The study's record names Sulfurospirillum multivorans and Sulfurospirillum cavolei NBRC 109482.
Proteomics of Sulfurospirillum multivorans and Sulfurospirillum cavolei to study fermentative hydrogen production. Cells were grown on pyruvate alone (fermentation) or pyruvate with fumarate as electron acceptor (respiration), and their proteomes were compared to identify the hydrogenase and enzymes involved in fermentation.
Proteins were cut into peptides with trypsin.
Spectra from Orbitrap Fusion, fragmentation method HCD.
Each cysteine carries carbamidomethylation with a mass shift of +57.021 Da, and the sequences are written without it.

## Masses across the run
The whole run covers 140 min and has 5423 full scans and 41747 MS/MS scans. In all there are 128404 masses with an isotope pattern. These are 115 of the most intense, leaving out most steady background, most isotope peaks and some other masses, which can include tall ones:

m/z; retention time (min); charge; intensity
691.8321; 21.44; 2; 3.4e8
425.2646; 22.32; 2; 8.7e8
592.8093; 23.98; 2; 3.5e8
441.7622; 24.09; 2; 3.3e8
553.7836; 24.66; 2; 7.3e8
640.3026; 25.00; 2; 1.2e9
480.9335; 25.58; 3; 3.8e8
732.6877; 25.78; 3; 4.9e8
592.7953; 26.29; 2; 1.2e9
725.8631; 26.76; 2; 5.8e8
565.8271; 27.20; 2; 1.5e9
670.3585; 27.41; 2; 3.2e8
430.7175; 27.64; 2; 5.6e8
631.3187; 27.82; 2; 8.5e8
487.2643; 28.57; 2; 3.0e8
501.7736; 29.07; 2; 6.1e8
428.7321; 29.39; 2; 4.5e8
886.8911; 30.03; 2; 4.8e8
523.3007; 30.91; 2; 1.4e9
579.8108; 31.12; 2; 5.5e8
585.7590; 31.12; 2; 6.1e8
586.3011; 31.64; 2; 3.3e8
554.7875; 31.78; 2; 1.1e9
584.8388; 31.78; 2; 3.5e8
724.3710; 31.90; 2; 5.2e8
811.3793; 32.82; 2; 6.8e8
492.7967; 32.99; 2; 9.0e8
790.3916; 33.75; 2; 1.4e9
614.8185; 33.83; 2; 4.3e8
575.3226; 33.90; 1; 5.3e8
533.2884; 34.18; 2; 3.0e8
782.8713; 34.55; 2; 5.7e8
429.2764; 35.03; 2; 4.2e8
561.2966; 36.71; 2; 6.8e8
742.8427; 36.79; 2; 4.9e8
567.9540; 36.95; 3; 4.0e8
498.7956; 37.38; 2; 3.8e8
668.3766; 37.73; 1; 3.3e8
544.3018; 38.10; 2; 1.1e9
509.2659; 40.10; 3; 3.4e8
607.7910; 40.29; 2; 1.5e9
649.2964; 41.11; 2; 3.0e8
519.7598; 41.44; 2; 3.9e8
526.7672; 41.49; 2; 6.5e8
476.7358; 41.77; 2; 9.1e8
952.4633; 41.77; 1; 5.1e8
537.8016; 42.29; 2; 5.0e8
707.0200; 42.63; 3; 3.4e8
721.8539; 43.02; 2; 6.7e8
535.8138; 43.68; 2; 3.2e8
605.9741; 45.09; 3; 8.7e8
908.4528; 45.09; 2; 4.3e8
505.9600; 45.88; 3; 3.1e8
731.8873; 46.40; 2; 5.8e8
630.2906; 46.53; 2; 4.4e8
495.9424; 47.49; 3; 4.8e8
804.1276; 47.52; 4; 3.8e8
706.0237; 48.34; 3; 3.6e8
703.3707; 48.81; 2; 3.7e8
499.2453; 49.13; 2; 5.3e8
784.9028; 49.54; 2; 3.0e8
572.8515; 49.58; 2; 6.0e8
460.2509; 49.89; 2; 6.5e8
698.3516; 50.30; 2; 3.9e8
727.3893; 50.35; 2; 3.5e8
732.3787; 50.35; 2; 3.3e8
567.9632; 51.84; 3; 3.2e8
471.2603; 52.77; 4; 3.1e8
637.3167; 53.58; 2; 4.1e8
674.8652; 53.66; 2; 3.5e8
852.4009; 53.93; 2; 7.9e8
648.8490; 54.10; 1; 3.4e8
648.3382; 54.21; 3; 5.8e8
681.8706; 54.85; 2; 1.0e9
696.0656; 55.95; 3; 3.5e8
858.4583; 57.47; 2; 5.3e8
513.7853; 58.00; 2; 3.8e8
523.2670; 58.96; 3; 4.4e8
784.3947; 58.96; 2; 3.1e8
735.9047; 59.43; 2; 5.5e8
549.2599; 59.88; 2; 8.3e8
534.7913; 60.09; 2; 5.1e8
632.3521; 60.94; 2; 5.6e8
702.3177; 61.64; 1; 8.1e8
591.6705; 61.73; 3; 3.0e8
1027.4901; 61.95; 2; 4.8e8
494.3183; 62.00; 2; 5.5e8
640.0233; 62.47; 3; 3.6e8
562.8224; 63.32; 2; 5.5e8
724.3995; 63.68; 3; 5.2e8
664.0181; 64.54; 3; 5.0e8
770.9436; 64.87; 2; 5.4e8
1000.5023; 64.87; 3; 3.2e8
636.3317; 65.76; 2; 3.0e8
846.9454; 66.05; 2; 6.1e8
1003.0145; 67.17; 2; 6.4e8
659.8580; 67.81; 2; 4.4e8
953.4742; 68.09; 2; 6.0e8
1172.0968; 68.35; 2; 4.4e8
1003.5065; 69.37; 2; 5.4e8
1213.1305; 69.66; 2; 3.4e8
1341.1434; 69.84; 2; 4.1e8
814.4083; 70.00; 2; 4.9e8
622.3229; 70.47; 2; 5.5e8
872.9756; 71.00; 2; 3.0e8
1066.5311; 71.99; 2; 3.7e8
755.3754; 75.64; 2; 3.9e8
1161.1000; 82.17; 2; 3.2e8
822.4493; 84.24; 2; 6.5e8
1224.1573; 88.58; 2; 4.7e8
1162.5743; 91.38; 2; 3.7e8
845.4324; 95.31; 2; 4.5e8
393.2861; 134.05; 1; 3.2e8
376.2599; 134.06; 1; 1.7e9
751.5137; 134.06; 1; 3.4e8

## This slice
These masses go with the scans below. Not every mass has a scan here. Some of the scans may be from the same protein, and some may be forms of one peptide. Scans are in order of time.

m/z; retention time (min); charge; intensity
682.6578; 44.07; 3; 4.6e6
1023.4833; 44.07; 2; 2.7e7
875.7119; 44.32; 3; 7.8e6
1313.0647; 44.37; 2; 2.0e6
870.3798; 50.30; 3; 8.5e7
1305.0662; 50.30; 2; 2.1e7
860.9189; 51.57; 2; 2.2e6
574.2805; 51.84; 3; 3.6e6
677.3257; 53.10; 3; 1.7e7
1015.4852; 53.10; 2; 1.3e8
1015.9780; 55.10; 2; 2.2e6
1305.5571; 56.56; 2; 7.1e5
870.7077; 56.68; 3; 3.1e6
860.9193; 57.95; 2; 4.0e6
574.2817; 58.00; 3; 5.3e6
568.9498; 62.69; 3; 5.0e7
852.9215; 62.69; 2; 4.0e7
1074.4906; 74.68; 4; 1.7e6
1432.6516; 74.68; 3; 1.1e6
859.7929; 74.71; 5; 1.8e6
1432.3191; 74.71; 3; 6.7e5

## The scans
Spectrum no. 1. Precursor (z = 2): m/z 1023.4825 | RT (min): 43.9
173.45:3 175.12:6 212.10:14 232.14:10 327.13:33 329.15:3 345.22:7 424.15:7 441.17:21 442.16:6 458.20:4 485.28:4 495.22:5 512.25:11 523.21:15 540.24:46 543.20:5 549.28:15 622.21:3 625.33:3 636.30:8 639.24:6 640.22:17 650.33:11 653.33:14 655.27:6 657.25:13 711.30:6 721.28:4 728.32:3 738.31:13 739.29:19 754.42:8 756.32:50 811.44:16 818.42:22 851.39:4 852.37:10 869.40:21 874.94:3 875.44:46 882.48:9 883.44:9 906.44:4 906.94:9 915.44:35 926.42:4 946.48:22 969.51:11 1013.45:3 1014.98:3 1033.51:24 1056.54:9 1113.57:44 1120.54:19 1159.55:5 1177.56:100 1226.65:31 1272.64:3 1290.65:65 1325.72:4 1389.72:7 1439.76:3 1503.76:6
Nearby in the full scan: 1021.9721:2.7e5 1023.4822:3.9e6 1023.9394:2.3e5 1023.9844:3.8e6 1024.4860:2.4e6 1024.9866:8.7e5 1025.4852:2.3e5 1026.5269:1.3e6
Peptide: TDPNDNVIGSSAGPATGM[Oxidation]LGR [confident]
Fragment matches: y1 = 175.12; int PN = 212.10; y2 = 232.14; int DPN = 327.13; int DNV = 329.15; y3 = 345.22; int PNDN = 441.17; int DPND = 442.16; y5-CH4SO = 485.28; int PNDNV = 540.24; b5 = 543.20; y5 = 549.28; b6-H2O = 639.24; b6-NH3 = 640.22; y6 = 650.33; int PNDNVI = 653.33; b6 = 657.25; a7 = 728.32; b7-H2O = 738.31; b7-NH3 = 739.29; y8-CH4SO = 754.42; b7 = 756.32; y9-CH4SO = 811.44; y8 = 818.42; b8-H2O = 851.39; b8-NH3 = 852.37; b8 = 869.40; y9 = 875.44; y10-CH4SO = 882.48; y19-CH4SO++ = 883.44; y19-H2O++ = 906.44; y19-NH3++ = 906.94; y19++ = 915.44; b9 = 926.42; y10 = 946.48; y11-CH4SO = 969.51; b10 = 1013.45; precursor-NH3++ = 1014.98; y11 = 1033.51; y12-CH4SO = 1056.54; y13-CH4SO = 1113.57; y12 = 1120.54; y13-H2O = 1159.55; y13 = 1177.56; y14-CH4SO = 1226.65; y14-H2O = 1272.64; y14 = 1290.65; y15-CH4SO = 1325.72; y15 = 1389.72; y16-CH4SO = 1439.76; y16 = 1503.76

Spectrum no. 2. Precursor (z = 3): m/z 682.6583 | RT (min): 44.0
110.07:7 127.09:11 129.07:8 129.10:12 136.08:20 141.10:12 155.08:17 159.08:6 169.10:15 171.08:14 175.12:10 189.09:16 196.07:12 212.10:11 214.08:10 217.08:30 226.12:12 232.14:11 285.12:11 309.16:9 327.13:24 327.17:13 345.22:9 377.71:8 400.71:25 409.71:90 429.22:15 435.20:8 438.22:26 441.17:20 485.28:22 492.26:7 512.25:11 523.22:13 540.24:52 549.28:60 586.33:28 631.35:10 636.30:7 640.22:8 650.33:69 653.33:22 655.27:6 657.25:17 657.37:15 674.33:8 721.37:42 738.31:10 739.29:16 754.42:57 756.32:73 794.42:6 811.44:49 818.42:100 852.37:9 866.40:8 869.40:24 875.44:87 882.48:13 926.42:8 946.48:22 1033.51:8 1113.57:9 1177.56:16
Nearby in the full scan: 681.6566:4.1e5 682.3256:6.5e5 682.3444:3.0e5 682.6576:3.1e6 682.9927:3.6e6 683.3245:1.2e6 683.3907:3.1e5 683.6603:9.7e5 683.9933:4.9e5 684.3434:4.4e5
The same neutral mass as scan 1, at another charge and at about the same time. Shared peaks include that scan's y3, y5, y6, y8, y9, y10, y11 and y13.
Peptide: TDPNDNVIGSSAGPATGM[Oxidation]LGR [confident]
Fragment matches: int GP-CO = 127.09; int AG = 129.07; int PA-CO = 141.10; int GP = 155.08; int SA = 159.08; int PA = 169.10; y1 = 175.12; a2 = 189.09; int PN = 212.10; b2 = 217.08; int AGP = 226.12; y2 = 232.14; int DPN = 327.13; int GPAT = 327.17; y3 = 345.22; y8-CH4SO++ = 377.71; y8-H2O++ = 400.71; y8++ = 409.71; y9-H2O++ = 429.22; y9++ = 438.22; int PNDN = 441.17; y5-CH4SO = 485.28; y4 = 492.26; int PNDNV = 540.24; y5 = 549.28; y6-CH4SO = 586.33; b6-NH3 = 640.22; y6 = 650.33; int PNDNVI = 653.33; b6 = 657.25; y7-CH4SO = 657.37; y7 = 721.37; b7-H2O = 738.31; b7-NH3 = 739.29; y8-CH4SO = 754.42; b7 = 756.32; y9-CH4SO = 811.44; y8 = 818.42; b8-NH3 = 852.37; b8 = 869.40; y9 = 875.44; y10-CH4SO = 882.48; b9 = 926.42; y10 = 946.48; y11 = 1033.51; y13-CH4SO = 1113.57; y13 = 1177.56

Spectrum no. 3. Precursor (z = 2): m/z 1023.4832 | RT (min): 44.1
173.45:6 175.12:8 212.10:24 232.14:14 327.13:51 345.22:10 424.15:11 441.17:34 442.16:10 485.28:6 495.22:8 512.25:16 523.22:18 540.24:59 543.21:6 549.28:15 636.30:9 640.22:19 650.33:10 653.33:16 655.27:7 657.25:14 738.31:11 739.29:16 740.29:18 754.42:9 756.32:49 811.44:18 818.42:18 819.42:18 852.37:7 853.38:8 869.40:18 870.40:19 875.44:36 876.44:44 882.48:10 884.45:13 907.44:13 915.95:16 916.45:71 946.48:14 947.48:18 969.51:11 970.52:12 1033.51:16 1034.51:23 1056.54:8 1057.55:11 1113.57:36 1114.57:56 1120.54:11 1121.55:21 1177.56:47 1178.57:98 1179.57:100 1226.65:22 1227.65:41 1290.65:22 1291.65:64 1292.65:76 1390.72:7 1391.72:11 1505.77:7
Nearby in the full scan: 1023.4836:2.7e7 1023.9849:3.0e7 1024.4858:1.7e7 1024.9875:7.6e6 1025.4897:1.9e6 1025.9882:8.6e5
Same neutral mass as scan 2, in a different charge state and at about the same time. Recurring here: scan 2's y3, y5, y6, y8, y9, y10, y11 and y13.
Peptide: TDPNDNVIGSSAGPATGM[Oxidation]LGR [confident]
Fragment matches: y1 = 175.12; y2 = 232.14; int DPN = 327.13; y3 = 345.22; int PNDN = 441.17; int DPND = 442.16; y5-CH4SO = 485.28; int PNDNV = 540.24; b5 = 543.21; y5 = 549.28; b6-NH3 = 640.22; y6 = 650.33; int PNDNVI = 653.33; b6 = 657.25; b7-H2O = 738.31; b7-NH3 = 739.29; y8-CH4SO = 754.42; b7 = 756.32; y9-CH4SO = 811.44; y8 = 818.42; y8 isotope = 819.42; b8-NH3 = 852.37; b8-NH3 isotope = 853.38; b8 = 869.40; b8 isotope = 870.40; y9 = 875.44; y10-CH4SO = 882.48; y10 = 946.48; y11-CH4SO = 969.51; y11-CH4SO isotope = 970.52; y11 = 1033.51; y12-CH4SO = 1056.54; y13-CH4SO = 1113.57; y12 = 1120.54; y13 = 1177.56; y14-CH4SO = 1226.65; y14 = 1290.65

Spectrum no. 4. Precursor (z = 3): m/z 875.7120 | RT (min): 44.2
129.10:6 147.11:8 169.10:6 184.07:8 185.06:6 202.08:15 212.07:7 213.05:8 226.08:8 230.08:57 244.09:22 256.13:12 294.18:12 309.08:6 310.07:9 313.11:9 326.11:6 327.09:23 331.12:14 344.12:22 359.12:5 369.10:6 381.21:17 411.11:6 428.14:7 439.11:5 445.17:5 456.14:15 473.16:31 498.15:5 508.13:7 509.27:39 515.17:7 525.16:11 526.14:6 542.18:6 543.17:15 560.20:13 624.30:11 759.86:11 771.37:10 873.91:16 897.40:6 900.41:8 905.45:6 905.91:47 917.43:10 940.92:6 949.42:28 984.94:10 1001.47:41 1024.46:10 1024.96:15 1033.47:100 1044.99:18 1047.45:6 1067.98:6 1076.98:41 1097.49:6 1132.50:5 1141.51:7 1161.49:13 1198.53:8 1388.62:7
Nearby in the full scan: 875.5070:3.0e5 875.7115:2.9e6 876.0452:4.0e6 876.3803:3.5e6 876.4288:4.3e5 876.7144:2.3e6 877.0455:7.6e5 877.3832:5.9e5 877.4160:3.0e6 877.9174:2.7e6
Peptide: NDNESPASPTSHNINM[Oxidation]EFDGASFK [confident]
Fragment matches: y1-H2O = 129.10; y1 = 147.11; int PA = 169.10; a2 = 202.08; b2-H2O = 212.07; b2-NH3 = 213.05; int NE-H2O = 226.08; b2 = 230.08; int NE = 244.09; int SPA = 256.13; y2 = 294.18; int NES-H2O = 313.11; b3-H2O = 326.11; b3-NH3 = 327.09; int NES = 331.12; b3 = 344.12; int DNE = 359.12; y3 = 381.21; a4 = 445.17; b4-NH3 = 456.14; b4 = 473.16; y5 = 509.27; b5-H2O = 542.18; b5-NH3 = 543.17; b5 = 560.20; y6 = 624.30; y7 = 771.37; y16-CH4SO++ = 873.91; y16-NH3++ = 897.40; y8 = 900.41; y16++ = 905.91; y17-CH4SO++ = 917.43; y17-NH3++ = 940.92; y17++ = 949.42; y18++ = 984.94; y19-CH4SO++ = 1001.47; y19-H2O++ = 1024.46; y19-NH3++ = 1024.96; y19++ = 1033.47; y20-CH4SO++ = 1044.99; y9 = 1047.45; y20-H2O++ = 1067.98; y20++ = 1076.98; y10-CH4SO = 1097.49; y21-H2O++ = 1132.50; y21++ = 1141.51; y10 = 1161.49; y22++ = 1198.53; y12 = 1388.62

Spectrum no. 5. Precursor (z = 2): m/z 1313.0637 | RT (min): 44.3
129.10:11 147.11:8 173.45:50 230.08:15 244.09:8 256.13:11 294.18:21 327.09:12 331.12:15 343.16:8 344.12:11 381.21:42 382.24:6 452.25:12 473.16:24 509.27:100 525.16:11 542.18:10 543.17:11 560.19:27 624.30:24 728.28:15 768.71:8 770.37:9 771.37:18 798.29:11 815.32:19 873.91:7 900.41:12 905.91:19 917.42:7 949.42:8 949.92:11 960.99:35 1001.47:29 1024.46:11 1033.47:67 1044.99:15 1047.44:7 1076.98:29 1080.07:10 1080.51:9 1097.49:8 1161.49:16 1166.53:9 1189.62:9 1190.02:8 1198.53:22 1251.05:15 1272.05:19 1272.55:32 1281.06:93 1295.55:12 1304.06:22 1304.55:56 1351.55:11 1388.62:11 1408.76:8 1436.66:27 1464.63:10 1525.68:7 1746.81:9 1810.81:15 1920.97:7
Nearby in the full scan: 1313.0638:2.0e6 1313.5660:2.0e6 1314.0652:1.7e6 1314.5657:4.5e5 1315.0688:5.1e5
Same neutral mass as scan 4, in a different charge state and at about the same time. Shared peaks include scan 4's y9, y10, y12, y16++, y17++, y19++, y20++ and y22++.
Peptide: NDNESPASPTSHNINM[Oxidation]EFDGASFK [confident]
Fragment matches: y1-H2O = 129.10; y1 = 147.11; b2 = 230.08; int NE = 244.09; int SPA = 256.13; y2 = 294.18; b3-NH3 = 327.09; int NES = 331.12; int SPAS = 343.16; b3 = 344.12; y3 = 381.21; y4 = 452.25; b4 = 473.16; y5 = 509.27; b5-H2O = 542.18; b5-NH3 = 543.17; b5 = 560.19; y6 = 624.30; b7 = 728.28; y7 = 771.37; b8-NH3 = 798.29; b8 = 815.32; y16-CH4SO++ = 873.91; y8 = 900.41; y16++ = 905.91; y17-CH4SO++ = 917.42; y17++ = 949.42; y17++ isotope = 949.92; y19-CH4SO++ = 1001.47; y19-H2O++ = 1024.46; y19++ = 1033.47; y20-CH4SO++ = 1044.99; y9 = 1047.44; y20++ = 1076.98; y10-CH4SO = 1097.49; y10 = 1161.49; y22-CH4SO++ = 1166.53; y22-NH3++ = 1190.02; y22++ = 1198.53; precursor-CH4SO++ = 1281.06; precursor-H2O++ = 1304.06; precursor-NH3++ = 1304.55; b13 = 1351.55; y12 = 1388.62; b14 = 1464.63; y13 = 1525.68; y16-CH4SO = 1746.81; y16 = 1810.81

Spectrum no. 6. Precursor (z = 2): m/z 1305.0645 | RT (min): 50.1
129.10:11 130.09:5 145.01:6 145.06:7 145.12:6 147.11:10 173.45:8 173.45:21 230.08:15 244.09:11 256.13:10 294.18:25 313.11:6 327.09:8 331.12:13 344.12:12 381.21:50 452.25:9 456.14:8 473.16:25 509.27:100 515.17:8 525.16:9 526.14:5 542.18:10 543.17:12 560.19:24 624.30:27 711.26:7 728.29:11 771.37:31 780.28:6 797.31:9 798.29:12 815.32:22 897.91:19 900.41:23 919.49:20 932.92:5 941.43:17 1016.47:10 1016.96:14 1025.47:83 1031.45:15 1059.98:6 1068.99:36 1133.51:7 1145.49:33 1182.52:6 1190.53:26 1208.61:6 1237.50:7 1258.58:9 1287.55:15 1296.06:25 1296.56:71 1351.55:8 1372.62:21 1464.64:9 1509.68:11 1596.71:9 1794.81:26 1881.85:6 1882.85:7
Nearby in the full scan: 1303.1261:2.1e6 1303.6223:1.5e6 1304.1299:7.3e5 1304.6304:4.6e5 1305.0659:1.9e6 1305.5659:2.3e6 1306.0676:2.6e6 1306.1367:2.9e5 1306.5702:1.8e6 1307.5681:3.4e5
Against scan 5, this peptide measures about 16.00 Da lighter. Recurring here: scan 5's y1, y2, y3, y4, y5, y6, y7 and y8. Shifted by that mass: scan 5's y9 to 1031.45, y10 to 1145.49, y12 to 1372.62, y13 to 1509.68, y16 to 1794.81.
Peptide: NDNESPASPTSHNINMEFDGASFK [confident]
Fragment matches: y1-H2O = 129.10; y1-NH3 = 130.09; y1 = 147.11; b2 = 230.08; int NE = 244.09; int SPA = 256.13; y2 = 294.18; int NES-H2O = 313.11; b3-NH3 = 327.09; int NES = 331.12; b3 = 344.12; y3 = 381.21; y4 = 452.25; b4-NH3 = 456.14; b4 = 473.16; y5 = 509.27; b5-H2O = 542.18; b5-NH3 = 543.17; b5 = 560.19; y6 = 624.30; b7-NH3 = 711.26; b7 = 728.29; y7 = 771.37; b8-H2O = 797.31; b8-NH3 = 798.29; b8 = 815.32; y16++ = 897.91; y8 = 900.41; y17++ = 941.43; y19-H2O++ = 1016.47; y19-NH3++ = 1016.96; y19++ = 1025.47; y9 = 1031.45; y20-H2O++ = 1059.98; y20++ = 1068.99; y21++ = 1133.51; y10 = 1145.49; y22++ = 1190.53; b12 = 1237.50; y11 = 1258.58; precursor-H2O++ = 1296.06; precursor-NH3++ = 1296.56; b13 = 1351.55; y12 = 1372.62; b14 = 1464.64; y13 = 1509.68; y14 = 1596.71; y16 = 1794.81; y17 = 1881.85; y17 isotope = 1882.85

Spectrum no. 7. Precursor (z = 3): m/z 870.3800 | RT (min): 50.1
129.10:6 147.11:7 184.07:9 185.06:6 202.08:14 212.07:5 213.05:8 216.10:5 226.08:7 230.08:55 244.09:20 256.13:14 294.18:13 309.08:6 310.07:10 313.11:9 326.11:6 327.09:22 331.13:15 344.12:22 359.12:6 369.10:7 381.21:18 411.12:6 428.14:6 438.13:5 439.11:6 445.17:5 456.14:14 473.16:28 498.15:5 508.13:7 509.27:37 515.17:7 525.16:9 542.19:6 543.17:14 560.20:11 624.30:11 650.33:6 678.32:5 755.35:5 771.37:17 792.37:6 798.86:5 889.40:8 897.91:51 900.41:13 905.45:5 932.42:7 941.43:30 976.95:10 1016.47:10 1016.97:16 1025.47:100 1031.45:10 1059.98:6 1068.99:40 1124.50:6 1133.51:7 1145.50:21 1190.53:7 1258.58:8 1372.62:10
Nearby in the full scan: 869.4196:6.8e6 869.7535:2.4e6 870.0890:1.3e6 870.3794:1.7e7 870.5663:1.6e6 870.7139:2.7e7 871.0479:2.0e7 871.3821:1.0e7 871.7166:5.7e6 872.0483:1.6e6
The same neutral mass as scan 6, in a different charge state and at about the same time. Recurring here: scan 6's y11, y12, y16++, y17++, y19++, y20++, y21++ and y22++.
Peptide: NDNESPASPTSHNINMEFDGASFK [confident]
Fragment matches: y1-H2O = 129.10; y1 = 147.11; a2 = 202.08; b2-H2O = 212.07; b2-NH3 = 213.05; int GAS = 216.10; int NE-H2O = 226.08; b2 = 230.08; int NE = 244.09; int SPA = 256.13; y2 = 294.18; int NES-H2O = 313.11; b3-H2O = 326.11; b3-NH3 = 327.09; int NES = 331.13; b3 = 344.12; int DNE = 359.12; y3 = 381.21; a4 = 445.17; b4-NH3 = 456.14; b4 = 473.16; y5 = 509.27; b5-H2O = 542.19; b5-NH3 = 543.17; b5 = 560.20; y6 = 624.30; int PTSHNI = 650.33; y13++ = 755.35; y7 = 771.37; y14++ = 798.86; y16-NH3++ = 889.40; y16++ = 897.91; y8 = 900.41; y17-H2O++ = 932.42; y17++ = 941.43; y18++ = 976.95; y19-H2O++ = 1016.47; y19-NH3++ = 1016.97; y19++ = 1025.47; y9 = 1031.45; y20-H2O++ = 1059.98; y20++ = 1068.99; y21-H2O++ = 1124.50; y21++ = 1133.51; y10 = 1145.50; y22++ = 1190.53; y11 = 1258.58; y12 = 1372.62

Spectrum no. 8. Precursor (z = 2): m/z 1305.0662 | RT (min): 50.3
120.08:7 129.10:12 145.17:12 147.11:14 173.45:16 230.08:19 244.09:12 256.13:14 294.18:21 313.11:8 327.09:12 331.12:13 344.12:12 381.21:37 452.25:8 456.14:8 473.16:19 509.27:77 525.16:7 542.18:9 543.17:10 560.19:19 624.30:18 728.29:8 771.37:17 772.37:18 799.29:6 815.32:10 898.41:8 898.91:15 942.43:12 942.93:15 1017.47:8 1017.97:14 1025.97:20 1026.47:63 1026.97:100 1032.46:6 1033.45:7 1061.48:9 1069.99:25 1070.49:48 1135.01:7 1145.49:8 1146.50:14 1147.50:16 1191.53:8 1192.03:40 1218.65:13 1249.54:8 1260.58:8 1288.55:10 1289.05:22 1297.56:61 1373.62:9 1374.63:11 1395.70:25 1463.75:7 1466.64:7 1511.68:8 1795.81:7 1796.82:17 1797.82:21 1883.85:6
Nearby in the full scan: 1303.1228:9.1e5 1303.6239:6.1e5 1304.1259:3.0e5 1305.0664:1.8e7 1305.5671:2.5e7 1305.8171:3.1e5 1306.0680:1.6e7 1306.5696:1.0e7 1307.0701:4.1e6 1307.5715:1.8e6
Same neutral mass as scan 7, in a different charge state and at about the same time. Shared peaks include scan 7's b5, y1, y2, y3, y5, y6, y7 and y10.
Peptide: NDNESPASPTSHNINMEFDGASFK [confident]
Fragment matches: F immonium = 120.08; y1-H2O = 129.10; y1 = 147.11; b2 = 230.08; int DGA = 244.09; int SPA = 256.13; y2 = 294.18; int NES-H2O = 313.11; b3-NH3 = 327.09; int NES = 331.12; b3 = 344.12; y3 = 381.21; y4 = 452.25; b4-NH3 = 456.14; b4 = 473.16; y5 = 509.27; b5-H2O = 542.18; b5-NH3 = 543.17; b5 = 560.19; y6 = 624.30; b7 = 728.29; y7 = 771.37; b8 = 815.32; y10 = 1145.49

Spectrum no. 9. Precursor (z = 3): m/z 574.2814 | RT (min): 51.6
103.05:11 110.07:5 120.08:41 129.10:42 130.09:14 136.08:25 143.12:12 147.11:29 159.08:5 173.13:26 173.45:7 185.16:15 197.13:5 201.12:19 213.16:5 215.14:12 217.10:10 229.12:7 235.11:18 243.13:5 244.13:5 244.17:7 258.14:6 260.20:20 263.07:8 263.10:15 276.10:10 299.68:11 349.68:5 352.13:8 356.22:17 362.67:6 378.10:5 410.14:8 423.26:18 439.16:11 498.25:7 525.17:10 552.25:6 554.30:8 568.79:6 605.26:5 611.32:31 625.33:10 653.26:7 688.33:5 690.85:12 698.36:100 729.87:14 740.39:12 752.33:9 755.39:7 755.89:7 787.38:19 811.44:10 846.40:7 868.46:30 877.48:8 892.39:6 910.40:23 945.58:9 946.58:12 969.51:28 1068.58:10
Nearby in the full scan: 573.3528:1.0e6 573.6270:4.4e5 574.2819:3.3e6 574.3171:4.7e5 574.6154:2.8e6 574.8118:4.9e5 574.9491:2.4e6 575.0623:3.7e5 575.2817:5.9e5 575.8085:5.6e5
Peptide: FDM[Oxidation]DKVTGISGMYLK [confident]
Fragment matches: F immonium = 120.08; y1-H2O = 129.10; y1-NH3 = 130.09; Y immonium = 136.08; y1 = 147.11; int TG = 159.08; int VT-CO = 173.13; int VT = 201.12; a2 = 235.11; int DK = 244.13; int VTG = 258.14; y2 = 260.20; int DM[Oxidation] = 263.07; b2 = 263.10; int SGM = 276.10; y6++ = 349.68; int GMY = 352.13; int DM[Oxidation]D = 378.10; b3 = 410.14; y3 = 423.26; int SGMY = 439.16; b4 = 525.17; y4 = 554.30; y5 = 611.32; b5 = 653.26; b6-CH4SO = 688.33; y6 = 698.36; y13++ = 729.87; b6 = 752.33; y14-CH4SO++ = 755.39; y14-CH4SO++ isotope = 755.89; y14++ = 787.38; y7 = 811.44; b8-CH4SO = 846.40; y8 = 868.46; b8-H2O = 892.39; b8 = 910.40; y9 = 969.51; y10 = 1068.58

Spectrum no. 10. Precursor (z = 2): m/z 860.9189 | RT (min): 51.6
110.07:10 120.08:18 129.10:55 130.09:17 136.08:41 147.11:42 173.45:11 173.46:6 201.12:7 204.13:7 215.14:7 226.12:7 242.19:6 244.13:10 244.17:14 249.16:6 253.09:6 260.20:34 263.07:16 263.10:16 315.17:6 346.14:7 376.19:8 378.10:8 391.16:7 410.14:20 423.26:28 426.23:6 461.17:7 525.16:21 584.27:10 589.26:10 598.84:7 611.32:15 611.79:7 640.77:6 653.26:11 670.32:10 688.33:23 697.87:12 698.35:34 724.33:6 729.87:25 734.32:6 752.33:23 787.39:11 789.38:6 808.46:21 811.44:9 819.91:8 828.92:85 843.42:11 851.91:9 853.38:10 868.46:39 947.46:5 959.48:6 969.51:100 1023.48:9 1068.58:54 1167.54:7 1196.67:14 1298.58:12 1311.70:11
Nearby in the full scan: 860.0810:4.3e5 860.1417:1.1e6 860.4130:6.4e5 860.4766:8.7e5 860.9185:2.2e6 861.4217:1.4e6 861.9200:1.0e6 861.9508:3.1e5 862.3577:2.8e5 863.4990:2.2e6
Same neutral mass as scan 9, at another charge and at about the same time. The peaks in common include scan 9's y5, y6, y7, y8, y9, y10, y13++ and y14++.
Peptide: FDM[Oxidation]DKVTGISGMYLK [confident]
Fragment matches: F immonium = 120.08; y1-H2O = 129.10; y1-NH3 = 130.09; Y immonium = 136.08; y1 = 147.11; int VT = 201.12; y2-H2O = 242.19; int DK = 244.13; y2 = 260.20; int DM[Oxidation] = 263.07; b2 = 263.10; int GISG = 315.17; b3-CH4SO = 346.14; int DM[Oxidation]D = 378.10; int M[Oxidation]DK = 391.16; b3 = 410.14; y3 = 423.26; b4-CH4SO = 461.17; b4 = 525.16; b11++ = 584.27; b5-CH4SO = 589.26; y11++ = 598.84; y5 = 611.32; b5 = 653.26; b6-CH4SO = 688.33; y13-CH4SO++ = 697.87; y6 = 698.35; a6 = 724.33; y13++ = 729.87; b6-H2O = 734.32; b6 = 752.33; y14++ = 787.39; b7-CH4SO = 789.38; y7 = 811.44; precursor-CH4SO++ = 828.92; precursor-H2O++ = 851.91; b7 = 853.38; y8 = 868.46; b9-CH4SO = 959.48; y9 = 969.51; b9 = 1023.48; y10 = 1068.58; b11 = 1167.54; y11 = 1196.67; b12 = 1298.58; y12 = 1311.70

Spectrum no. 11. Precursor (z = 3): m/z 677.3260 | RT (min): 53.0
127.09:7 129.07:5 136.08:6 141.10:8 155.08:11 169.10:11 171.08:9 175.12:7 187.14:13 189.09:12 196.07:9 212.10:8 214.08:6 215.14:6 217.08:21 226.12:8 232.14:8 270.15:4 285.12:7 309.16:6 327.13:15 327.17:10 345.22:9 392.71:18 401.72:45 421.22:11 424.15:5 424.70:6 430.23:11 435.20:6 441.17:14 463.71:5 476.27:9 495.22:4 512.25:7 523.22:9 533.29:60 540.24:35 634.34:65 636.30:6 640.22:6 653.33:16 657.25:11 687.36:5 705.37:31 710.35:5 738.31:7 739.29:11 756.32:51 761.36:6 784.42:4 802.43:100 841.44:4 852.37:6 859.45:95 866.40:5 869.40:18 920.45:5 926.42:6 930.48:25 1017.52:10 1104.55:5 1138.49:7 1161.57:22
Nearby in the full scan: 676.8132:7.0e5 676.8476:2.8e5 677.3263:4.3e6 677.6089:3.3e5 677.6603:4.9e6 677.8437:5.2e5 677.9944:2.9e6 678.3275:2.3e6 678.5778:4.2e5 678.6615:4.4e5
Against scan 1, this peptide measures about 15.99 Da lighter. Shared peaks include scan 1's b6, b7, b8, b9, y1, y2 and y3. Shifted by that mass: that scan's y5 to 533.29, y6 to 634.34, y8 to 802.43, y9 to 859.45, y10 to 930.48.
Peptide: TDPNDNVIGSSAGPATGMLGR [confident]
Fragment matches: int GP-CO = 127.09; int AG = 129.07; int PA-CO = 141.10; int GP = 155.08; int PA = 169.10; y1 = 175.12; a2 = 189.09; int PN = 212.10; b2 = 217.08; int AGP = 226.12; y2 = 232.14; int PAT = 270.15; y6-NH3++ = 309.16; int DPN = 327.13; int GPAT = 327.17; y3 = 345.22; y8-H2O++ = 392.71; y8++ = 401.72; y9-H2O++ = 421.22; y9++ = 430.23; int PNDN = 441.17; y4 = 476.27; y5 = 533.29; int PNDNV = 540.24; y6 = 634.34; b6-NH3 = 640.22; int PNDNVI = 653.33; b6 = 657.25; y15++ = 687.36; y7 = 705.37; b7-H2O = 738.31; b7-NH3 = 739.29; b7 = 756.32; y8-H2O = 784.42; y8 = 802.43; y9-H2O = 841.44; b8-NH3 = 852.37; y9 = 859.45; b8 = 869.40; b9 = 926.42; y10 = 930.48; y11 = 1017.52; y12 = 1104.55; y13 = 1161.57

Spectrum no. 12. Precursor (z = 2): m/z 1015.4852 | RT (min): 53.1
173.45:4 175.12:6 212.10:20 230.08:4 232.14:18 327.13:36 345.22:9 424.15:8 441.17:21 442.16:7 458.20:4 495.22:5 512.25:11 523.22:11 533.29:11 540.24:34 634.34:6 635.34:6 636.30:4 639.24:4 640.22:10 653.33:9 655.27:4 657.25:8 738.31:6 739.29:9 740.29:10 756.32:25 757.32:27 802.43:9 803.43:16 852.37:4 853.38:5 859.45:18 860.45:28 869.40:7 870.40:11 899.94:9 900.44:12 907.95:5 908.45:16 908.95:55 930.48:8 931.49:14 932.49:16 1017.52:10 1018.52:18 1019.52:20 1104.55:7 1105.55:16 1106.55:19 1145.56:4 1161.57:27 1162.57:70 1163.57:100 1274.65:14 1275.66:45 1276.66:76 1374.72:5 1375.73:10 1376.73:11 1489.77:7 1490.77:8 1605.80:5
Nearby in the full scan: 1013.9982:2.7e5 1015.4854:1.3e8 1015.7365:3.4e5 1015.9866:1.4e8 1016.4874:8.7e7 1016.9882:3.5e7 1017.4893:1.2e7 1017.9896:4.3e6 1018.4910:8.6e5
The same neutral mass as scan 11, in a different charge state and at about the same time. The peaks in common include that scan's y5, y6, y8, y9, y10, y11, y12 and y13.
Peptide: TDPNDNVIGSSAGPATGMLGR [confident]
Fragment matches: y1 = 175.12; y2 = 232.14; int DPN = 327.13; y3 = 345.22; int PNDN = 441.17; int DPND = 442.16; y5 = 533.29; int PNDNV = 540.24; y6 = 634.34; b6-H2O = 639.24; b6-NH3 = 640.22; int PNDNVI = 653.33; b6 = 657.25; b7-H2O = 738.31; b7-NH3 = 739.29; b7 = 756.32; y8 = 802.43; b8-NH3 = 852.37; y9 = 859.45; b8 = 869.40; y10 = 930.48; y11 = 1017.52; y12 = 1104.55; y13 = 1161.57; y14 = 1274.65

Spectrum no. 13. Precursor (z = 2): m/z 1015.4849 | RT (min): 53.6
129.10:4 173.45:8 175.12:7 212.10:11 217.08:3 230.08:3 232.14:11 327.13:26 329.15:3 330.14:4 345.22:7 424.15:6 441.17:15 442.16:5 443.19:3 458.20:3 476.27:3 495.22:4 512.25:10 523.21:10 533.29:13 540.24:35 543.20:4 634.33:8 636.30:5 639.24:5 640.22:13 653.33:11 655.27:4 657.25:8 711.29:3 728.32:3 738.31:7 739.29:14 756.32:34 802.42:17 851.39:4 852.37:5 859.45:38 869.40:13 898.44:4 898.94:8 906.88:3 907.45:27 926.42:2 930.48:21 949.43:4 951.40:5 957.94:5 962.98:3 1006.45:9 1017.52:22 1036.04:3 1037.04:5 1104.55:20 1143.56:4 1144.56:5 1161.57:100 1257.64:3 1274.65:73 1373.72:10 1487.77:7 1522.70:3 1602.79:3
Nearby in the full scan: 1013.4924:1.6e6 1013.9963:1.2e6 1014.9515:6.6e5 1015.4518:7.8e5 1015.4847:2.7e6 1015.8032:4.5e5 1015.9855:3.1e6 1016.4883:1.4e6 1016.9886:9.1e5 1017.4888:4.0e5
Same precursor as scan 12 and at about the same time. The peaks in common include that scan's y6, y8, y9, y10, y11, y12, y13 and y14.
Peptide: TDPNDNVIGSSAGPATGMLGR [confident]
Fragment matches: y1 = 175.12; int PN = 212.10; b2 = 217.08; int ND = 230.08; y2 = 232.14; int DPN = 327.13; int DNV = 329.15; y3 = 345.22; int PNDN = 441.17; int DPND = 442.16; int NDNV = 443.19; y4 = 476.27; y5 = 533.29; int PNDNV = 540.24; b5 = 543.20; y6 = 634.33; b6-H2O = 639.24; b6-NH3 = 640.22; int PNDNVI = 653.33; b6 = 657.25; a7 = 728.32; b7-H2O = 738.31; b7-NH3 = 739.29; b7 = 756.32; y8 = 802.42; b8-H2O = 851.39; b8-NH3 = 852.37; y9 = 859.45; b8 = 869.40; y19-H2O++ = 898.44; y19-NH3++ = 898.94; y19++ = 907.45; b9 = 926.42; y10 = 930.48; y11 = 1017.52; y12 = 1104.55; y13-H2O = 1143.56; y13-H2O isotope = 1144.56; y13 = 1161.57; y14 = 1274.65; y15 = 1373.72; y16 = 1487.77; y17 = 1602.79

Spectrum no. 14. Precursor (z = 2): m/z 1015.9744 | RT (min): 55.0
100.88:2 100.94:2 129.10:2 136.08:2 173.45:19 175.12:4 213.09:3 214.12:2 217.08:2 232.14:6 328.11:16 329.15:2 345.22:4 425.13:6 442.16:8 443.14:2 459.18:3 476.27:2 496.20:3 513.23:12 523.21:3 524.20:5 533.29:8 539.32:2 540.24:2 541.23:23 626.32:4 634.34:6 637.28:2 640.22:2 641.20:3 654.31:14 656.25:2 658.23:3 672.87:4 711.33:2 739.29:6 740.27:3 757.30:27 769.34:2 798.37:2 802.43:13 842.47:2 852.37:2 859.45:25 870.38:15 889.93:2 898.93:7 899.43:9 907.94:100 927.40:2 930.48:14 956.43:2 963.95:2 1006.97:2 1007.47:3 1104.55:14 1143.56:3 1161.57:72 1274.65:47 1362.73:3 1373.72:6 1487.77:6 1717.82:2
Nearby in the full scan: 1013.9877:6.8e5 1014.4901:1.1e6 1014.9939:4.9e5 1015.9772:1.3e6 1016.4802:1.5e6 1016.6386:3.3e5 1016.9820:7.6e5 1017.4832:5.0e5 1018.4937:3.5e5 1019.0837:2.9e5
Relative to scan 11, the neutral mass is about 0.98 Da heavier. The peaks in common include that scan's y4, y5, y6, y8, y9, y10, y12 and y13. Shifted by that mass: that scan's b6 to 658.23, b7 to 757.30, b8 to 870.38, b9 to 927.40.
Peptide: TDPN[Deamidated]DNVIGSSAGPATGMLGR [probable]
Fragment matches: y1 = 175.12; int DP = 213.09; int NV = 214.12; b2 = 217.08; y2 = 232.14; int DPN[Deamidated] = 328.11; int DNV = 329.15; y3 = 345.22; int PN[Deamidated]DN = 442.16; int DPN[Deamidated]D = 443.14; y4 = 476.27; y5 = 533.29; int PN[Deamidated]DNV = 541.23; y6 = 634.34; b6-H2O = 640.22; b6-NH3 = 641.20; int PN[Deamidated]DNVI = 654.31; b6 = 658.23; b7-H2O = 739.29; b7-NH3 = 740.27; b7 = 757.30; y8 = 802.43; b8-H2O = 852.37; y9 = 859.45; b8 = 870.38; y19-H2O++ = 898.93; y19-NH3++ = 899.43; y19++ = 907.94; b9 = 927.40; y10 = 930.48; precursor-H2O++ = 1006.97; precursor-H2O++ isotope = 1007.47; y12 = 1104.55; y13-H2O = 1143.56; y13 = 1161.57; y14 = 1274.65; y15 = 1373.72; y16 = 1487.77; y18 = 1717.82

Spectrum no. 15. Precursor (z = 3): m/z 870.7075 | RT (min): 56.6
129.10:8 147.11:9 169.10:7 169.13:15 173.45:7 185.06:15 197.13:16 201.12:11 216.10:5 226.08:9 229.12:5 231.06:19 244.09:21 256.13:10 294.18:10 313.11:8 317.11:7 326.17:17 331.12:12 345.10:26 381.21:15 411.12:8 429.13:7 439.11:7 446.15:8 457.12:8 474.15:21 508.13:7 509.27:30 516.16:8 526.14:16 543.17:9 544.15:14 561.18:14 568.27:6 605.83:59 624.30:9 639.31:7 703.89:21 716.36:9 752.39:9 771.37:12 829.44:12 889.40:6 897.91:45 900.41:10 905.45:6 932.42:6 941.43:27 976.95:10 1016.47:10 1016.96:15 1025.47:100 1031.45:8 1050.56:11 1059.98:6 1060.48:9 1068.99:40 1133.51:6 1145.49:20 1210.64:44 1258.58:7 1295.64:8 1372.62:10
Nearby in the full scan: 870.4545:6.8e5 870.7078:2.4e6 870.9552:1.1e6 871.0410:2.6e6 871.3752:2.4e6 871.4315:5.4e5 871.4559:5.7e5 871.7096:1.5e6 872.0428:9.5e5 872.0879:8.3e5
Compared with scan 7, the neutral mass is about 0.98 Da heavier. Recurring here: that scan's y11, y12, y16++, y17++, y18++, y19++, y20++ and y21++. Shifted by that mass: that scan's b2 to 231.06, b3 to 345.10, b4 to 474.15, b5 to 561.18.
Peptide: N[Deamidated]DNESPASPTSHNINMEFDGASFK [probable]
Fragment matches: y1-H2O = 129.10; y1 = 147.11; int PA = 169.10; int GAS = 216.10; int NE-H2O = 226.08; b2 = 231.06; int NE = 244.09; int SPA = 256.13; y2 = 294.18; int NES-H2O = 313.11; a3 = 317.11; int NES = 331.12; b3 = 345.10; y3 = 381.21; a4 = 446.15; b4-NH3 = 457.12; b4 = 474.15; y5 = 509.27; b5-H2O = 543.17; b5-NH3 = 544.15; b5 = 561.18; y6 = 624.30; y7 = 771.37; y16-NH3++ = 889.40; y16++ = 897.91; y8 = 900.41; y17-H2O++ = 932.42; y17++ = 941.43; y18++ = 976.95; y19-H2O++ = 1016.47; y19-NH3++ = 1016.96; y19++ = 1025.47; y9 = 1031.45; y20-H2O++ = 1059.98; y20-NH3++ = 1060.48; y20++ = 1068.99; y21++ = 1133.51; y10 = 1145.49; y11 = 1258.58; y12 = 1372.62

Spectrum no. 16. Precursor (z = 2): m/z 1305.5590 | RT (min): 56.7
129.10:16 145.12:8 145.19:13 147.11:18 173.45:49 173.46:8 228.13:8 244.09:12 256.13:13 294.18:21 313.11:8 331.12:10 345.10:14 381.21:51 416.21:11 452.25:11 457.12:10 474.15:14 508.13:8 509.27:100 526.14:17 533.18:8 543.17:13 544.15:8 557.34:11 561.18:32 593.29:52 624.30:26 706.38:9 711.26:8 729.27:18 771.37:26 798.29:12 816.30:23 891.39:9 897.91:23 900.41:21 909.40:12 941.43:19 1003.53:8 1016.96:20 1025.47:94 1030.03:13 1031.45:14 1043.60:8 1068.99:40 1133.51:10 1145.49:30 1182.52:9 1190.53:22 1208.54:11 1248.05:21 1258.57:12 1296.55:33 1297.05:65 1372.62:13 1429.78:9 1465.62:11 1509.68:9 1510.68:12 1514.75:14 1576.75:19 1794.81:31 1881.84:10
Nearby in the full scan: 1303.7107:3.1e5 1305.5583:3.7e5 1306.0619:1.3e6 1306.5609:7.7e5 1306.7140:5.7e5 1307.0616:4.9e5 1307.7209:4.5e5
The same neutral mass as scan 15, at another charge and at about the same time. Recurring here: that scan's y10, y11, y12, y16++, y17++, y19++, y20++ and y21++.
Peptide: N[Deamidated]DNESPASPTSHNINMEFDGASFK [confident]
Fragment matches: y1-H2O = 129.10; y1 = 147.11; int NI = 228.13; int NE = 244.09; int SPA = 256.13; y2 = 294.18; int NES-H2O = 313.11; int NES = 331.12; b3 = 345.10; y3 = 381.21; y4 = 452.25; b4-NH3 = 457.12; b4 = 474.15; y5 = 509.27; a5 = 533.18; b5-H2O = 543.17; b5-NH3 = 544.15; b5 = 561.18; y6 = 624.30; b7-H2O = 711.26; b7 = 729.27; y7 = 771.37; b8-H2O = 798.29; b8 = 816.30; y16++ = 897.91; y8 = 900.41; y17++ = 941.43; y19-NH3++ = 1016.96; y19++ = 1025.47; y9 = 1031.45; y20++ = 1068.99; y21++ = 1133.51; y10 = 1145.49; y22++ = 1190.53; y23++ = 1248.05; y11 = 1258.57; precursor-H2O++ = 1296.55; precursor-NH3++ = 1297.05; y12 = 1372.62; b14 = 1465.62; y13 = 1509.68; y13 isotope = 1510.68; y16 = 1794.81; y17 = 1881.84

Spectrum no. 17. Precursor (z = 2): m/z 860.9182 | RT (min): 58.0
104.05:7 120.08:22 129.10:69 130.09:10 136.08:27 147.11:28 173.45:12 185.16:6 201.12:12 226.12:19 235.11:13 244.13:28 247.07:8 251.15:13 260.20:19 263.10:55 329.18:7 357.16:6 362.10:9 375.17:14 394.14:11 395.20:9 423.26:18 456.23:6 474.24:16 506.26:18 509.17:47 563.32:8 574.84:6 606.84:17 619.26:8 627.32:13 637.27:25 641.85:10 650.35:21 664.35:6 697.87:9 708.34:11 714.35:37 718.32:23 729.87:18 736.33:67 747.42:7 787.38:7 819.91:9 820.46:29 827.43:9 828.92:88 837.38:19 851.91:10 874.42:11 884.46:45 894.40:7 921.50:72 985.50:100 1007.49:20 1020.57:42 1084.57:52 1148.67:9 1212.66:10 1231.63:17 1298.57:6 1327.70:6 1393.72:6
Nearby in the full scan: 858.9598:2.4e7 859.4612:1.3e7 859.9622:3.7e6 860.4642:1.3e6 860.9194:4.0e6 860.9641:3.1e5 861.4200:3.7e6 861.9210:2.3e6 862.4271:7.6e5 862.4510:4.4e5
The same neutral mass as scan 9, in a different charge state, but 6 min later. A modification may sit on another residue here, which would move the fragments between the two sites. Shared peaks include scan 9's b2, y1, y2, y3, y13++ and y14++.
Peptide: FDMDKVTGISGM[Oxidation]YLK [confident]
Fragment matches: M immonium = 104.05; F immonium = 120.08; y1-H2O = 129.10; y1-NH3 = 130.09; Y immonium = 136.08; y1 = 147.11; int VT = 201.12; a2 = 235.11; int DK = 244.13; int DM = 247.07; y2 = 260.20; b2 = 263.10; int DMD = 362.10; int MDK = 375.17; b3 = 394.14; y3 = 423.26; int MDKV = 474.24; b4 = 509.17; y5-CH4SO = 563.32; y11-CH4SO++ = 574.84; y11++ = 606.84; b5-H2O = 619.26; y5 = 627.32; b5 = 637.27; y6-CH4SO = 650.35; y12++ = 664.35; y13-CH4SO++ = 697.87; a6 = 708.34; y6 = 714.35; b6-H2O = 718.32; y13++ = 729.87; b6 = 736.33; y14++ = 787.38; y8-CH4SO = 820.46; y7 = 827.43; precursor-CH4SO++ = 828.92; b7 = 837.38; precursor-H2O++ = 851.91; y8 = 884.46; b8 = 894.40; y9-CH4SO = 921.50; y9 = 985.50; b9 = 1007.49; y10-CH4SO = 1020.57; y10 = 1084.57; y11-CH4SO = 1148.67; y11 = 1212.66; b12 = 1298.57; y12 = 1327.70

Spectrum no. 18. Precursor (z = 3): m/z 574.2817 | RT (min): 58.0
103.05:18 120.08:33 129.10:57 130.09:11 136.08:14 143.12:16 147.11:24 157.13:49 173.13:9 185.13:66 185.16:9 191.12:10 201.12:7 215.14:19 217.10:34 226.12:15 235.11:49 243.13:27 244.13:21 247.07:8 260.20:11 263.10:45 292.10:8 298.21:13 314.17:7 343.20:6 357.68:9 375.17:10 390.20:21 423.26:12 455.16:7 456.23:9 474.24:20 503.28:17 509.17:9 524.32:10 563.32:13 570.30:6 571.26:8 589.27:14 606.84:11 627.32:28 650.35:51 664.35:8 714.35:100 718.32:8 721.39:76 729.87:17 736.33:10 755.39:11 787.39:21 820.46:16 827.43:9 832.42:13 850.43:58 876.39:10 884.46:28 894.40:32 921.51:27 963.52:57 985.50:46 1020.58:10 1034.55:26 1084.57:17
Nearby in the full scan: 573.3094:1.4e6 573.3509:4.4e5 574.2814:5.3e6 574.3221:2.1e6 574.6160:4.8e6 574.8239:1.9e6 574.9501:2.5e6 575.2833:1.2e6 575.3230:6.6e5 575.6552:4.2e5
The same neutral mass as scan 10, at another charge, but 6 min later. A modification may sit on another residue here, which would move the fragments between the two sites. Shared peaks include scan 10's b2, y1, y2, y3, y13++ and y14++.
Peptide: FDMDKVTGISGM[Oxidation]YLK [confident]
Fragment matches: F immonium = 120.08; y1-H2O = 129.10; y1-NH3 = 130.09; Y immonium = 136.08; y1 = 147.11; a2 = 235.11; y2 = 260.20; b2 = 263.10; int SGM[Oxidation] = 292.10; int DKV = 343.20; y6++ = 357.68; int MDK = 375.17; y3 = 423.26; int SGM[Oxidation]Y = 455.16; int MDKV = 474.24; b4 = 509.17; y5-CH4SO = 563.32; y4 = 570.30; y11++ = 606.84; y5 = 627.32; y6-CH4SO = 650.35; y12++ = 664.35; y6 = 714.35; b6-H2O = 718.32; y13++ = 729.87; b6 = 736.33; y14-CH4SO++ = 755.39; y14++ = 787.39; y8-CH4SO = 820.46; y7 = 827.43; b8-H2O = 876.39; y8 = 884.46; b8 = 894.40; y9-CH4SO = 921.51; y9 = 985.50; y10-CH4SO = 1020.58; y10 = 1084.57

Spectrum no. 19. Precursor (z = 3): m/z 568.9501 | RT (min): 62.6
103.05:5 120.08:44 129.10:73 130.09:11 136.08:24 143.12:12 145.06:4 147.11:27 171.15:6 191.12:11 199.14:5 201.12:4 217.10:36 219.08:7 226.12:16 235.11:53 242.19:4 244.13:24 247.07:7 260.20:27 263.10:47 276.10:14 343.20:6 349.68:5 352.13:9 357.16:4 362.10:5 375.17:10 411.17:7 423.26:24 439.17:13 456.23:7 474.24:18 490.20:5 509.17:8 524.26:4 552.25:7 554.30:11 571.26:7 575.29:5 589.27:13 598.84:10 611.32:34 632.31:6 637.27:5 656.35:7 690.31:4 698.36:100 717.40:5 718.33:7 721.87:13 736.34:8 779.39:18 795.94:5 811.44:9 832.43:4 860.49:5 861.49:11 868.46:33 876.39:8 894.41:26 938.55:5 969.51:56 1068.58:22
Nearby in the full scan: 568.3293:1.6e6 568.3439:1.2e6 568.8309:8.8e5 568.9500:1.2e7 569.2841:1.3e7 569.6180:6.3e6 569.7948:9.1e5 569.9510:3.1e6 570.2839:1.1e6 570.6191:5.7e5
Compared with scan 17, this peptide measures about 15.99 Da lighter. Recurring here: that scan's b2, b4, b5, b6, b8, y1, y2 and y3. Moved by the same mass: scan 17's y5 to 611.32, y6 to 698.36, y7 to 811.44, y8 to 868.46, y9 to 969.51.
Peptide: FDMDKVTGISGMYLK [confident]
Fragment matches: F immonium = 120.08; y1-H2O = 129.10; y1-NH3 = 130.09; Y immonium = 136.08; int SG = 145.06; y1 = 147.11; int VT = 201.12; int DM-CO = 219.08; a2 = 235.11; y2-H2O = 242.19; int DK = 244.13; int DM = 247.07; y2 = 260.20; b2 = 263.10; int SGM = 276.10; int DKV = 343.20; y6++ = 349.68; int GMY = 352.13; int DMD = 362.10; int MDK = 375.17; y3 = 423.26; int SGMY = 439.17; int MDKV = 474.24; int DMDK = 490.20; b4 = 509.17; y4 = 554.30; y11++ = 598.84; y5 = 611.32; b5 = 637.27; y12++ = 656.35; y6 = 698.36; b6-H2O = 718.33; y13++ = 721.87; b6 = 736.34; y14++ = 779.39; y7 = 811.44; y8 = 868.46; b8-H2O = 876.39; b8 = 894.41; y9 = 969.51; y10 = 1068.58

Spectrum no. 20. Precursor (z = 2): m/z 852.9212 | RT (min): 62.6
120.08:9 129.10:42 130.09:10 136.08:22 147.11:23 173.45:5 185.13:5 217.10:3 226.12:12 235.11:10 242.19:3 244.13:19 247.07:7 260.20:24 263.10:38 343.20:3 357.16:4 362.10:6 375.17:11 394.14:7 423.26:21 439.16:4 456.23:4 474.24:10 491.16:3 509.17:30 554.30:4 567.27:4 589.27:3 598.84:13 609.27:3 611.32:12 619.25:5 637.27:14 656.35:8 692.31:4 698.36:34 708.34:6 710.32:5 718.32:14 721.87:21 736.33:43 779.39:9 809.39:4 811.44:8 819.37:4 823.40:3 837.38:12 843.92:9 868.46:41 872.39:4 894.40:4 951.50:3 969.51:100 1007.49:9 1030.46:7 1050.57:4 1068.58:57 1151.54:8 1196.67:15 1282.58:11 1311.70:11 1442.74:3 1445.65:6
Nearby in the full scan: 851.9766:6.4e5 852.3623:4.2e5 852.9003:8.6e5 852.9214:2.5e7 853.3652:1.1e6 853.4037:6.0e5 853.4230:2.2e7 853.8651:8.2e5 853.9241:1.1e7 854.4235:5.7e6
Same neutral mass as scan 19, at another charge and at about the same time. Recurring here: that scan's y7, y8, y9, y10, y11++, y12++, y13++ and y14++.
Peptide: FDMDKVTGISGMYLK [confident]
Fragment matches: F immonium = 120.08; y1-H2O = 129.10; y1-NH3 = 130.09; Y immonium = 136.08; y1 = 147.11; a2 = 235.11; y2-H2O = 242.19; int DK = 244.13; int DM = 247.07; y2 = 260.20; b2 = 263.10; int DKV = 343.20; int DMD = 362.10; int MDK = 375.17; b3 = 394.14; y3 = 423.26; int SGMY = 439.16; int MDKV = 474.24; b4-H2O = 491.16; b4 = 509.17; y4 = 554.30; b11-H2O++ = 567.27; y11++ = 598.84; a5 = 609.27; y5 = 611.32; b5-H2O = 619.25; b5 = 637.27; y12++ = 656.35; y6 = 698.36; a6 = 708.34; b6-H2O = 718.32; y13++ = 721.87; b6 = 736.33; y14++ = 779.39; a7 = 809.39; y7 = 811.44; b7-H2O = 819.37; b7 = 837.38; precursor-H2O++ = 843.92; y8 = 868.46; b8 = 894.40; y9-H2O = 951.50; y9 = 969.51; b9 = 1007.49; y10-H2O = 1050.57; y10 = 1068.58; b11 = 1151.54; y11 = 1196.67; b12 = 1282.58; y12 = 1311.70; y13 = 1442.74; b13 = 1445.65

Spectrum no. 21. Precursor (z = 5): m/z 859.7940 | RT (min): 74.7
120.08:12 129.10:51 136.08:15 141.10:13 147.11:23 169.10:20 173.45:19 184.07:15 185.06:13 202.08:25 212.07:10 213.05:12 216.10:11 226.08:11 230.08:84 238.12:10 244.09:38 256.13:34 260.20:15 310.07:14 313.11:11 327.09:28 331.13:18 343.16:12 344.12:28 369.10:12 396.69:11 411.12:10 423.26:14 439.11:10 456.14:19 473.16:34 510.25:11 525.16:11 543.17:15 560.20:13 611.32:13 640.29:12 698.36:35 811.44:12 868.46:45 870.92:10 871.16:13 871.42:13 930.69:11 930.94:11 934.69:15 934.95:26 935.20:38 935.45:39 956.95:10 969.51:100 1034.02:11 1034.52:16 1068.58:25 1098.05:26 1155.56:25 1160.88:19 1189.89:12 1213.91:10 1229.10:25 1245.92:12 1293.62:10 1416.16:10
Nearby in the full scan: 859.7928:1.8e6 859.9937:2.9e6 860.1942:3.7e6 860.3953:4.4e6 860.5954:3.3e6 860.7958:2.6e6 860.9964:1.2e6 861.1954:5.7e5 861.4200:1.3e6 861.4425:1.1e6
Compared with scan 7, the neutral mass is about 1685.82 Da heavier. The peaks in common include that scan's b2, b3, b4, b5 and y1.
Peptide: NDNESPASPTSHNINMEFDGASFKFDMDKVTGISGMYLK [confident]
Fragment matches: F immonium = 120.08; y1-H2O = 129.10; Y immonium = 136.08; int PA-CO = 141.10; y1 = 147.11; int PA = 169.10; a2 = 202.08; b2-H2O = 212.07; b2-NH3 = 213.05; int GAS = 216.10; int NE-H2O = 226.08; b2 = 230.08; int SPA-H2O = 238.12; int NE = 244.09; int SPA = 256.13; y2 = 260.20; int NES-H2O = 313.11; b3-NH3 = 327.09; int NES = 331.13; int SPAS = 343.16; b3 = 344.12; y3 = 423.26; b4-NH3 = 456.14; b4 = 473.16; b5-NH3 = 543.17; b5 = 560.20; y5 = 611.32; y6 = 698.36; y7 = 811.44; y8 = 868.46; y9 = 969.51; y18++ = 1034.02; y18++ isotope = 1034.52; y10 = 1068.58; y20++ = 1098.05; y21++ = 1155.56; y31+++ = 1160.88; y32+++ = 1189.89; y22++ = 1229.10; y34+++ = 1245.92; y23++ = 1293.62; y25++ = 1416.16

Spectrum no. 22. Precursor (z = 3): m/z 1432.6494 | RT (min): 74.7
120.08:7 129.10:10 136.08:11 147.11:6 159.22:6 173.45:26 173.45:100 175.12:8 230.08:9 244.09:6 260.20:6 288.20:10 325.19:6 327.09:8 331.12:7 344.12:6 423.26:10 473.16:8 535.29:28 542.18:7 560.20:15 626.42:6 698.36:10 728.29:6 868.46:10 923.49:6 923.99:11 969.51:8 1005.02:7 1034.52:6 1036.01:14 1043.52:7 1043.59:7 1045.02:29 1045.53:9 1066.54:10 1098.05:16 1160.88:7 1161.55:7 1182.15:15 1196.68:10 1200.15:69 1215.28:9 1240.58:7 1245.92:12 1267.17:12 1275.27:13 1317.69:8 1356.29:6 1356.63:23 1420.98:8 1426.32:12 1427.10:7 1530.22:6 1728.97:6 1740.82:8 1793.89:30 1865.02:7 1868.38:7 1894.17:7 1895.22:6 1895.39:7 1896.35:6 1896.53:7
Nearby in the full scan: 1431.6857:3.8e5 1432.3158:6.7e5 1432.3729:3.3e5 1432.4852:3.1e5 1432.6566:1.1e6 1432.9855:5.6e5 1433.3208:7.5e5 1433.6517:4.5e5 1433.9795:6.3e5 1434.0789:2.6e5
Peptide: NDNESPASPTSHNINMEFDGASFKFDMDKVTGISGMYLK picked at isotope +1 [probable]
Fragment matches: F immonium = 120.08; y1-H2O = 129.10; Y immonium = 136.08; y1 = 147.11; b2 = 230.08; int DGA = 244.09; y2 = 260.20; b3-NH3 = 327.09; int NES = 331.12; b3 = 344.12; y3 = 423.26; b4 = 473.16; b5-H2O = 542.18; b5 = 560.20; y6 = 698.36; b7 = 728.29; y8 = 868.46; y9 = 969.51; y20++ = 1098.05; y11 = 1196.68; precursor-H2O+++ = 1426.32; b26++ = 1427.10; y31++ = 1740.82; y34++ = 1868.38

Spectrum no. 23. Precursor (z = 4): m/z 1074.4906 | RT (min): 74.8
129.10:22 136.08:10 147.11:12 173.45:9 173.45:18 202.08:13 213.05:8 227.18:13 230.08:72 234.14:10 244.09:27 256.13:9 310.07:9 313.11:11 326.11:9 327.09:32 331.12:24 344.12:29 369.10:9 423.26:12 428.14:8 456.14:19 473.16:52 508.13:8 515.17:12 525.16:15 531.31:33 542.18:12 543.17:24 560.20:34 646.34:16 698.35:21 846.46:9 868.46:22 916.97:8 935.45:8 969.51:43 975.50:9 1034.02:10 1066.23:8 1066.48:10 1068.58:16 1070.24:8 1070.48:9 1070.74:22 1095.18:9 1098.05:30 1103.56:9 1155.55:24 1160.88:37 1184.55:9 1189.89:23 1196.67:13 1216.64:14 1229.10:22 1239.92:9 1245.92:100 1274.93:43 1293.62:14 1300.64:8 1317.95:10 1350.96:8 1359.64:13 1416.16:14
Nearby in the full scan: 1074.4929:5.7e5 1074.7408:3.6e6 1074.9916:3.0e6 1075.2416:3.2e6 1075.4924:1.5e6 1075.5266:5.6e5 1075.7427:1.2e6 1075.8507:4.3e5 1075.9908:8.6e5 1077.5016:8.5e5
The same neutral mass as scan 21, in a different charge state and at about the same time. Recurring here: scan 21's y20++, y21++, y22++, y23++, y25++, y31+++, y32+++ and y34+++.
Peptide: NDNESPASPTSHNINMEFDGASFKFDMDKVTGISGMYLK [confident]
Fragment matches: y1-H2O = 129.10; Y immonium = 136.08; y1 = 147.11; a2 = 202.08; b2-NH3 = 213.05; b2 = 230.08; int NE = 244.09; int SPA = 256.13; int NES-H2O = 313.11; b3-H2O = 326.11; b3-NH3 = 327.09; int NES = 331.12; b3 = 344.12; y3 = 423.26; b4-NH3 = 456.14; b4 = 473.16; b5-H2O = 542.18; b5-NH3 = 543.17; b5 = 560.20; y6 = 698.35; y8 = 868.46; y16++ = 916.97; y9 = 969.51; y18++ = 1034.02; y10 = 1068.58; precursor-NH3++++ = 1070.24; precursor-NH3++++ isotope = 1070.48; precursor-NH3++++ 2nd isotope = 1070.74; y20++ = 1098.05; y21++ = 1155.55; y31+++ = 1160.88; y32+++ = 1189.89; y11 = 1196.67; y22++ = 1229.10; y34+++ = 1245.92; y35+++ = 1274.93; y23++ = 1293.62; y36+++ = 1317.95; y25++ = 1416.16

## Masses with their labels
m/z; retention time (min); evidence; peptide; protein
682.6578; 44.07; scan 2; TDPNDNVIGSSAGPATGM[Oxidation]LGR; DUF3373 domain-containing protein (A0AA86ARK4)
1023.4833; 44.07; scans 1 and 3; TDPNDNVIGSSAGPATGM[Oxidation]LGR; DUF3373 domain-containing protein (A0AA86ARK4)
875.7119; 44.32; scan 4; NDNESPASPTSHNINM[Oxidation]EFDGASFK; DUF3373 domain-containing protein (A0AA86ARK4)
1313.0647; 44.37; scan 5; NDNESPASPTSHNINM[Oxidation]EFDGASFK; DUF3373 domain-containing protein (A0AA86ARK4)
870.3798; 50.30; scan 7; NDNESPASPTSHNINMEFDGASFK; DUF3373 domain-containing protein (A0AA86ARK4)
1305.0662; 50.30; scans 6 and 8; NDNESPASPTSHNINMEFDGASFK; DUF3373 domain-containing protein (A0AA86ARK4)
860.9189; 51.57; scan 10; FDM[Oxidation]DKVTGISGMYLK; DUF3373 domain-containing protein (A0AA86ARK4)
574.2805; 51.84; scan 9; FDM[Oxidation]DKVTGISGMYLK; DUF3373 domain-containing protein (A0AA86ARK4)
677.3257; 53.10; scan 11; TDPNDNVIGSSAGPATGMLGR; DUF3373 domain-containing protein (A0AA86ARK4)
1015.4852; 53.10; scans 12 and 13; TDPNDNVIGSSAGPATGMLGR; DUF3373 domain-containing protein (A0AA86ARK4)
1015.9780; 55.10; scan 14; TDPN[Deamidated]DNVIGSSAGPATGMLGR; DUF3373 domain-containing protein (A0AA86ARK4)
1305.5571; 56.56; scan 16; N[Deamidated]DNESPASPTSHNINMEFDGASFK; DUF3373 domain-containing protein (A0AA86ARK4)
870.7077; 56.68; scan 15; N[Deamidated]DNESPASPTSHNINMEFDGASFK; DUF3373 domain-containing protein (A0AA86ARK4)
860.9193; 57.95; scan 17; FDMDKVTGISGM[Oxidation]YLK; DUF3373 domain-containing protein (A0AA86ARK4)
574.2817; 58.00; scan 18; FDMDKVTGISGM[Oxidation]YLK; DUF3373 domain-containing protein (A0AA86ARK4)
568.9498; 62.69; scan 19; FDMDKVTGISGMYLK; DUF3373 domain-containing protein (A0AA86ARK4)
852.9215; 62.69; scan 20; FDMDKVTGISGMYLK; DUF3373 domain-containing protein (A0AA86ARK4)
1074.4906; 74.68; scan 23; NDNESPASPTSHNINMEFDGASFKFDMDKVTGISGMYLK; DUF3373 domain-containing protein (A0AA86ARK4)
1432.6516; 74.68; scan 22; NDNESPASPTSHNINMEFDGASFKFDMDKVTGISGMYLK picked at isotope +1; DUF3373 domain-containing protein (A0AA86ARK4)
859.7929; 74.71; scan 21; NDNESPASPTSHNINMEFDGASFKFDMDKVTGISGMYLK; DUF3373 domain-containing protein (A0AA86ARK4)
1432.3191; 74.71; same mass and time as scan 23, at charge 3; NDNESPASPTSHNINMEFDGASFKFDMDKVTGISGMYLK; DUF3373 domain-containing protein (A0AA86ARK4)

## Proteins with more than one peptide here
- Scans 1, 2, 3, 4, 5, 6, 7, 8, 9, 10, 11, 12, 13, 14, 15, 16, 17, 18, 19, 20, 21, 22 and 23: 4 peptides of DUF3373 domain-containing protein (SMUL_3260, A0AA86ARK4). These scans cover residues 187-225 and 353-373 of its 493 residues.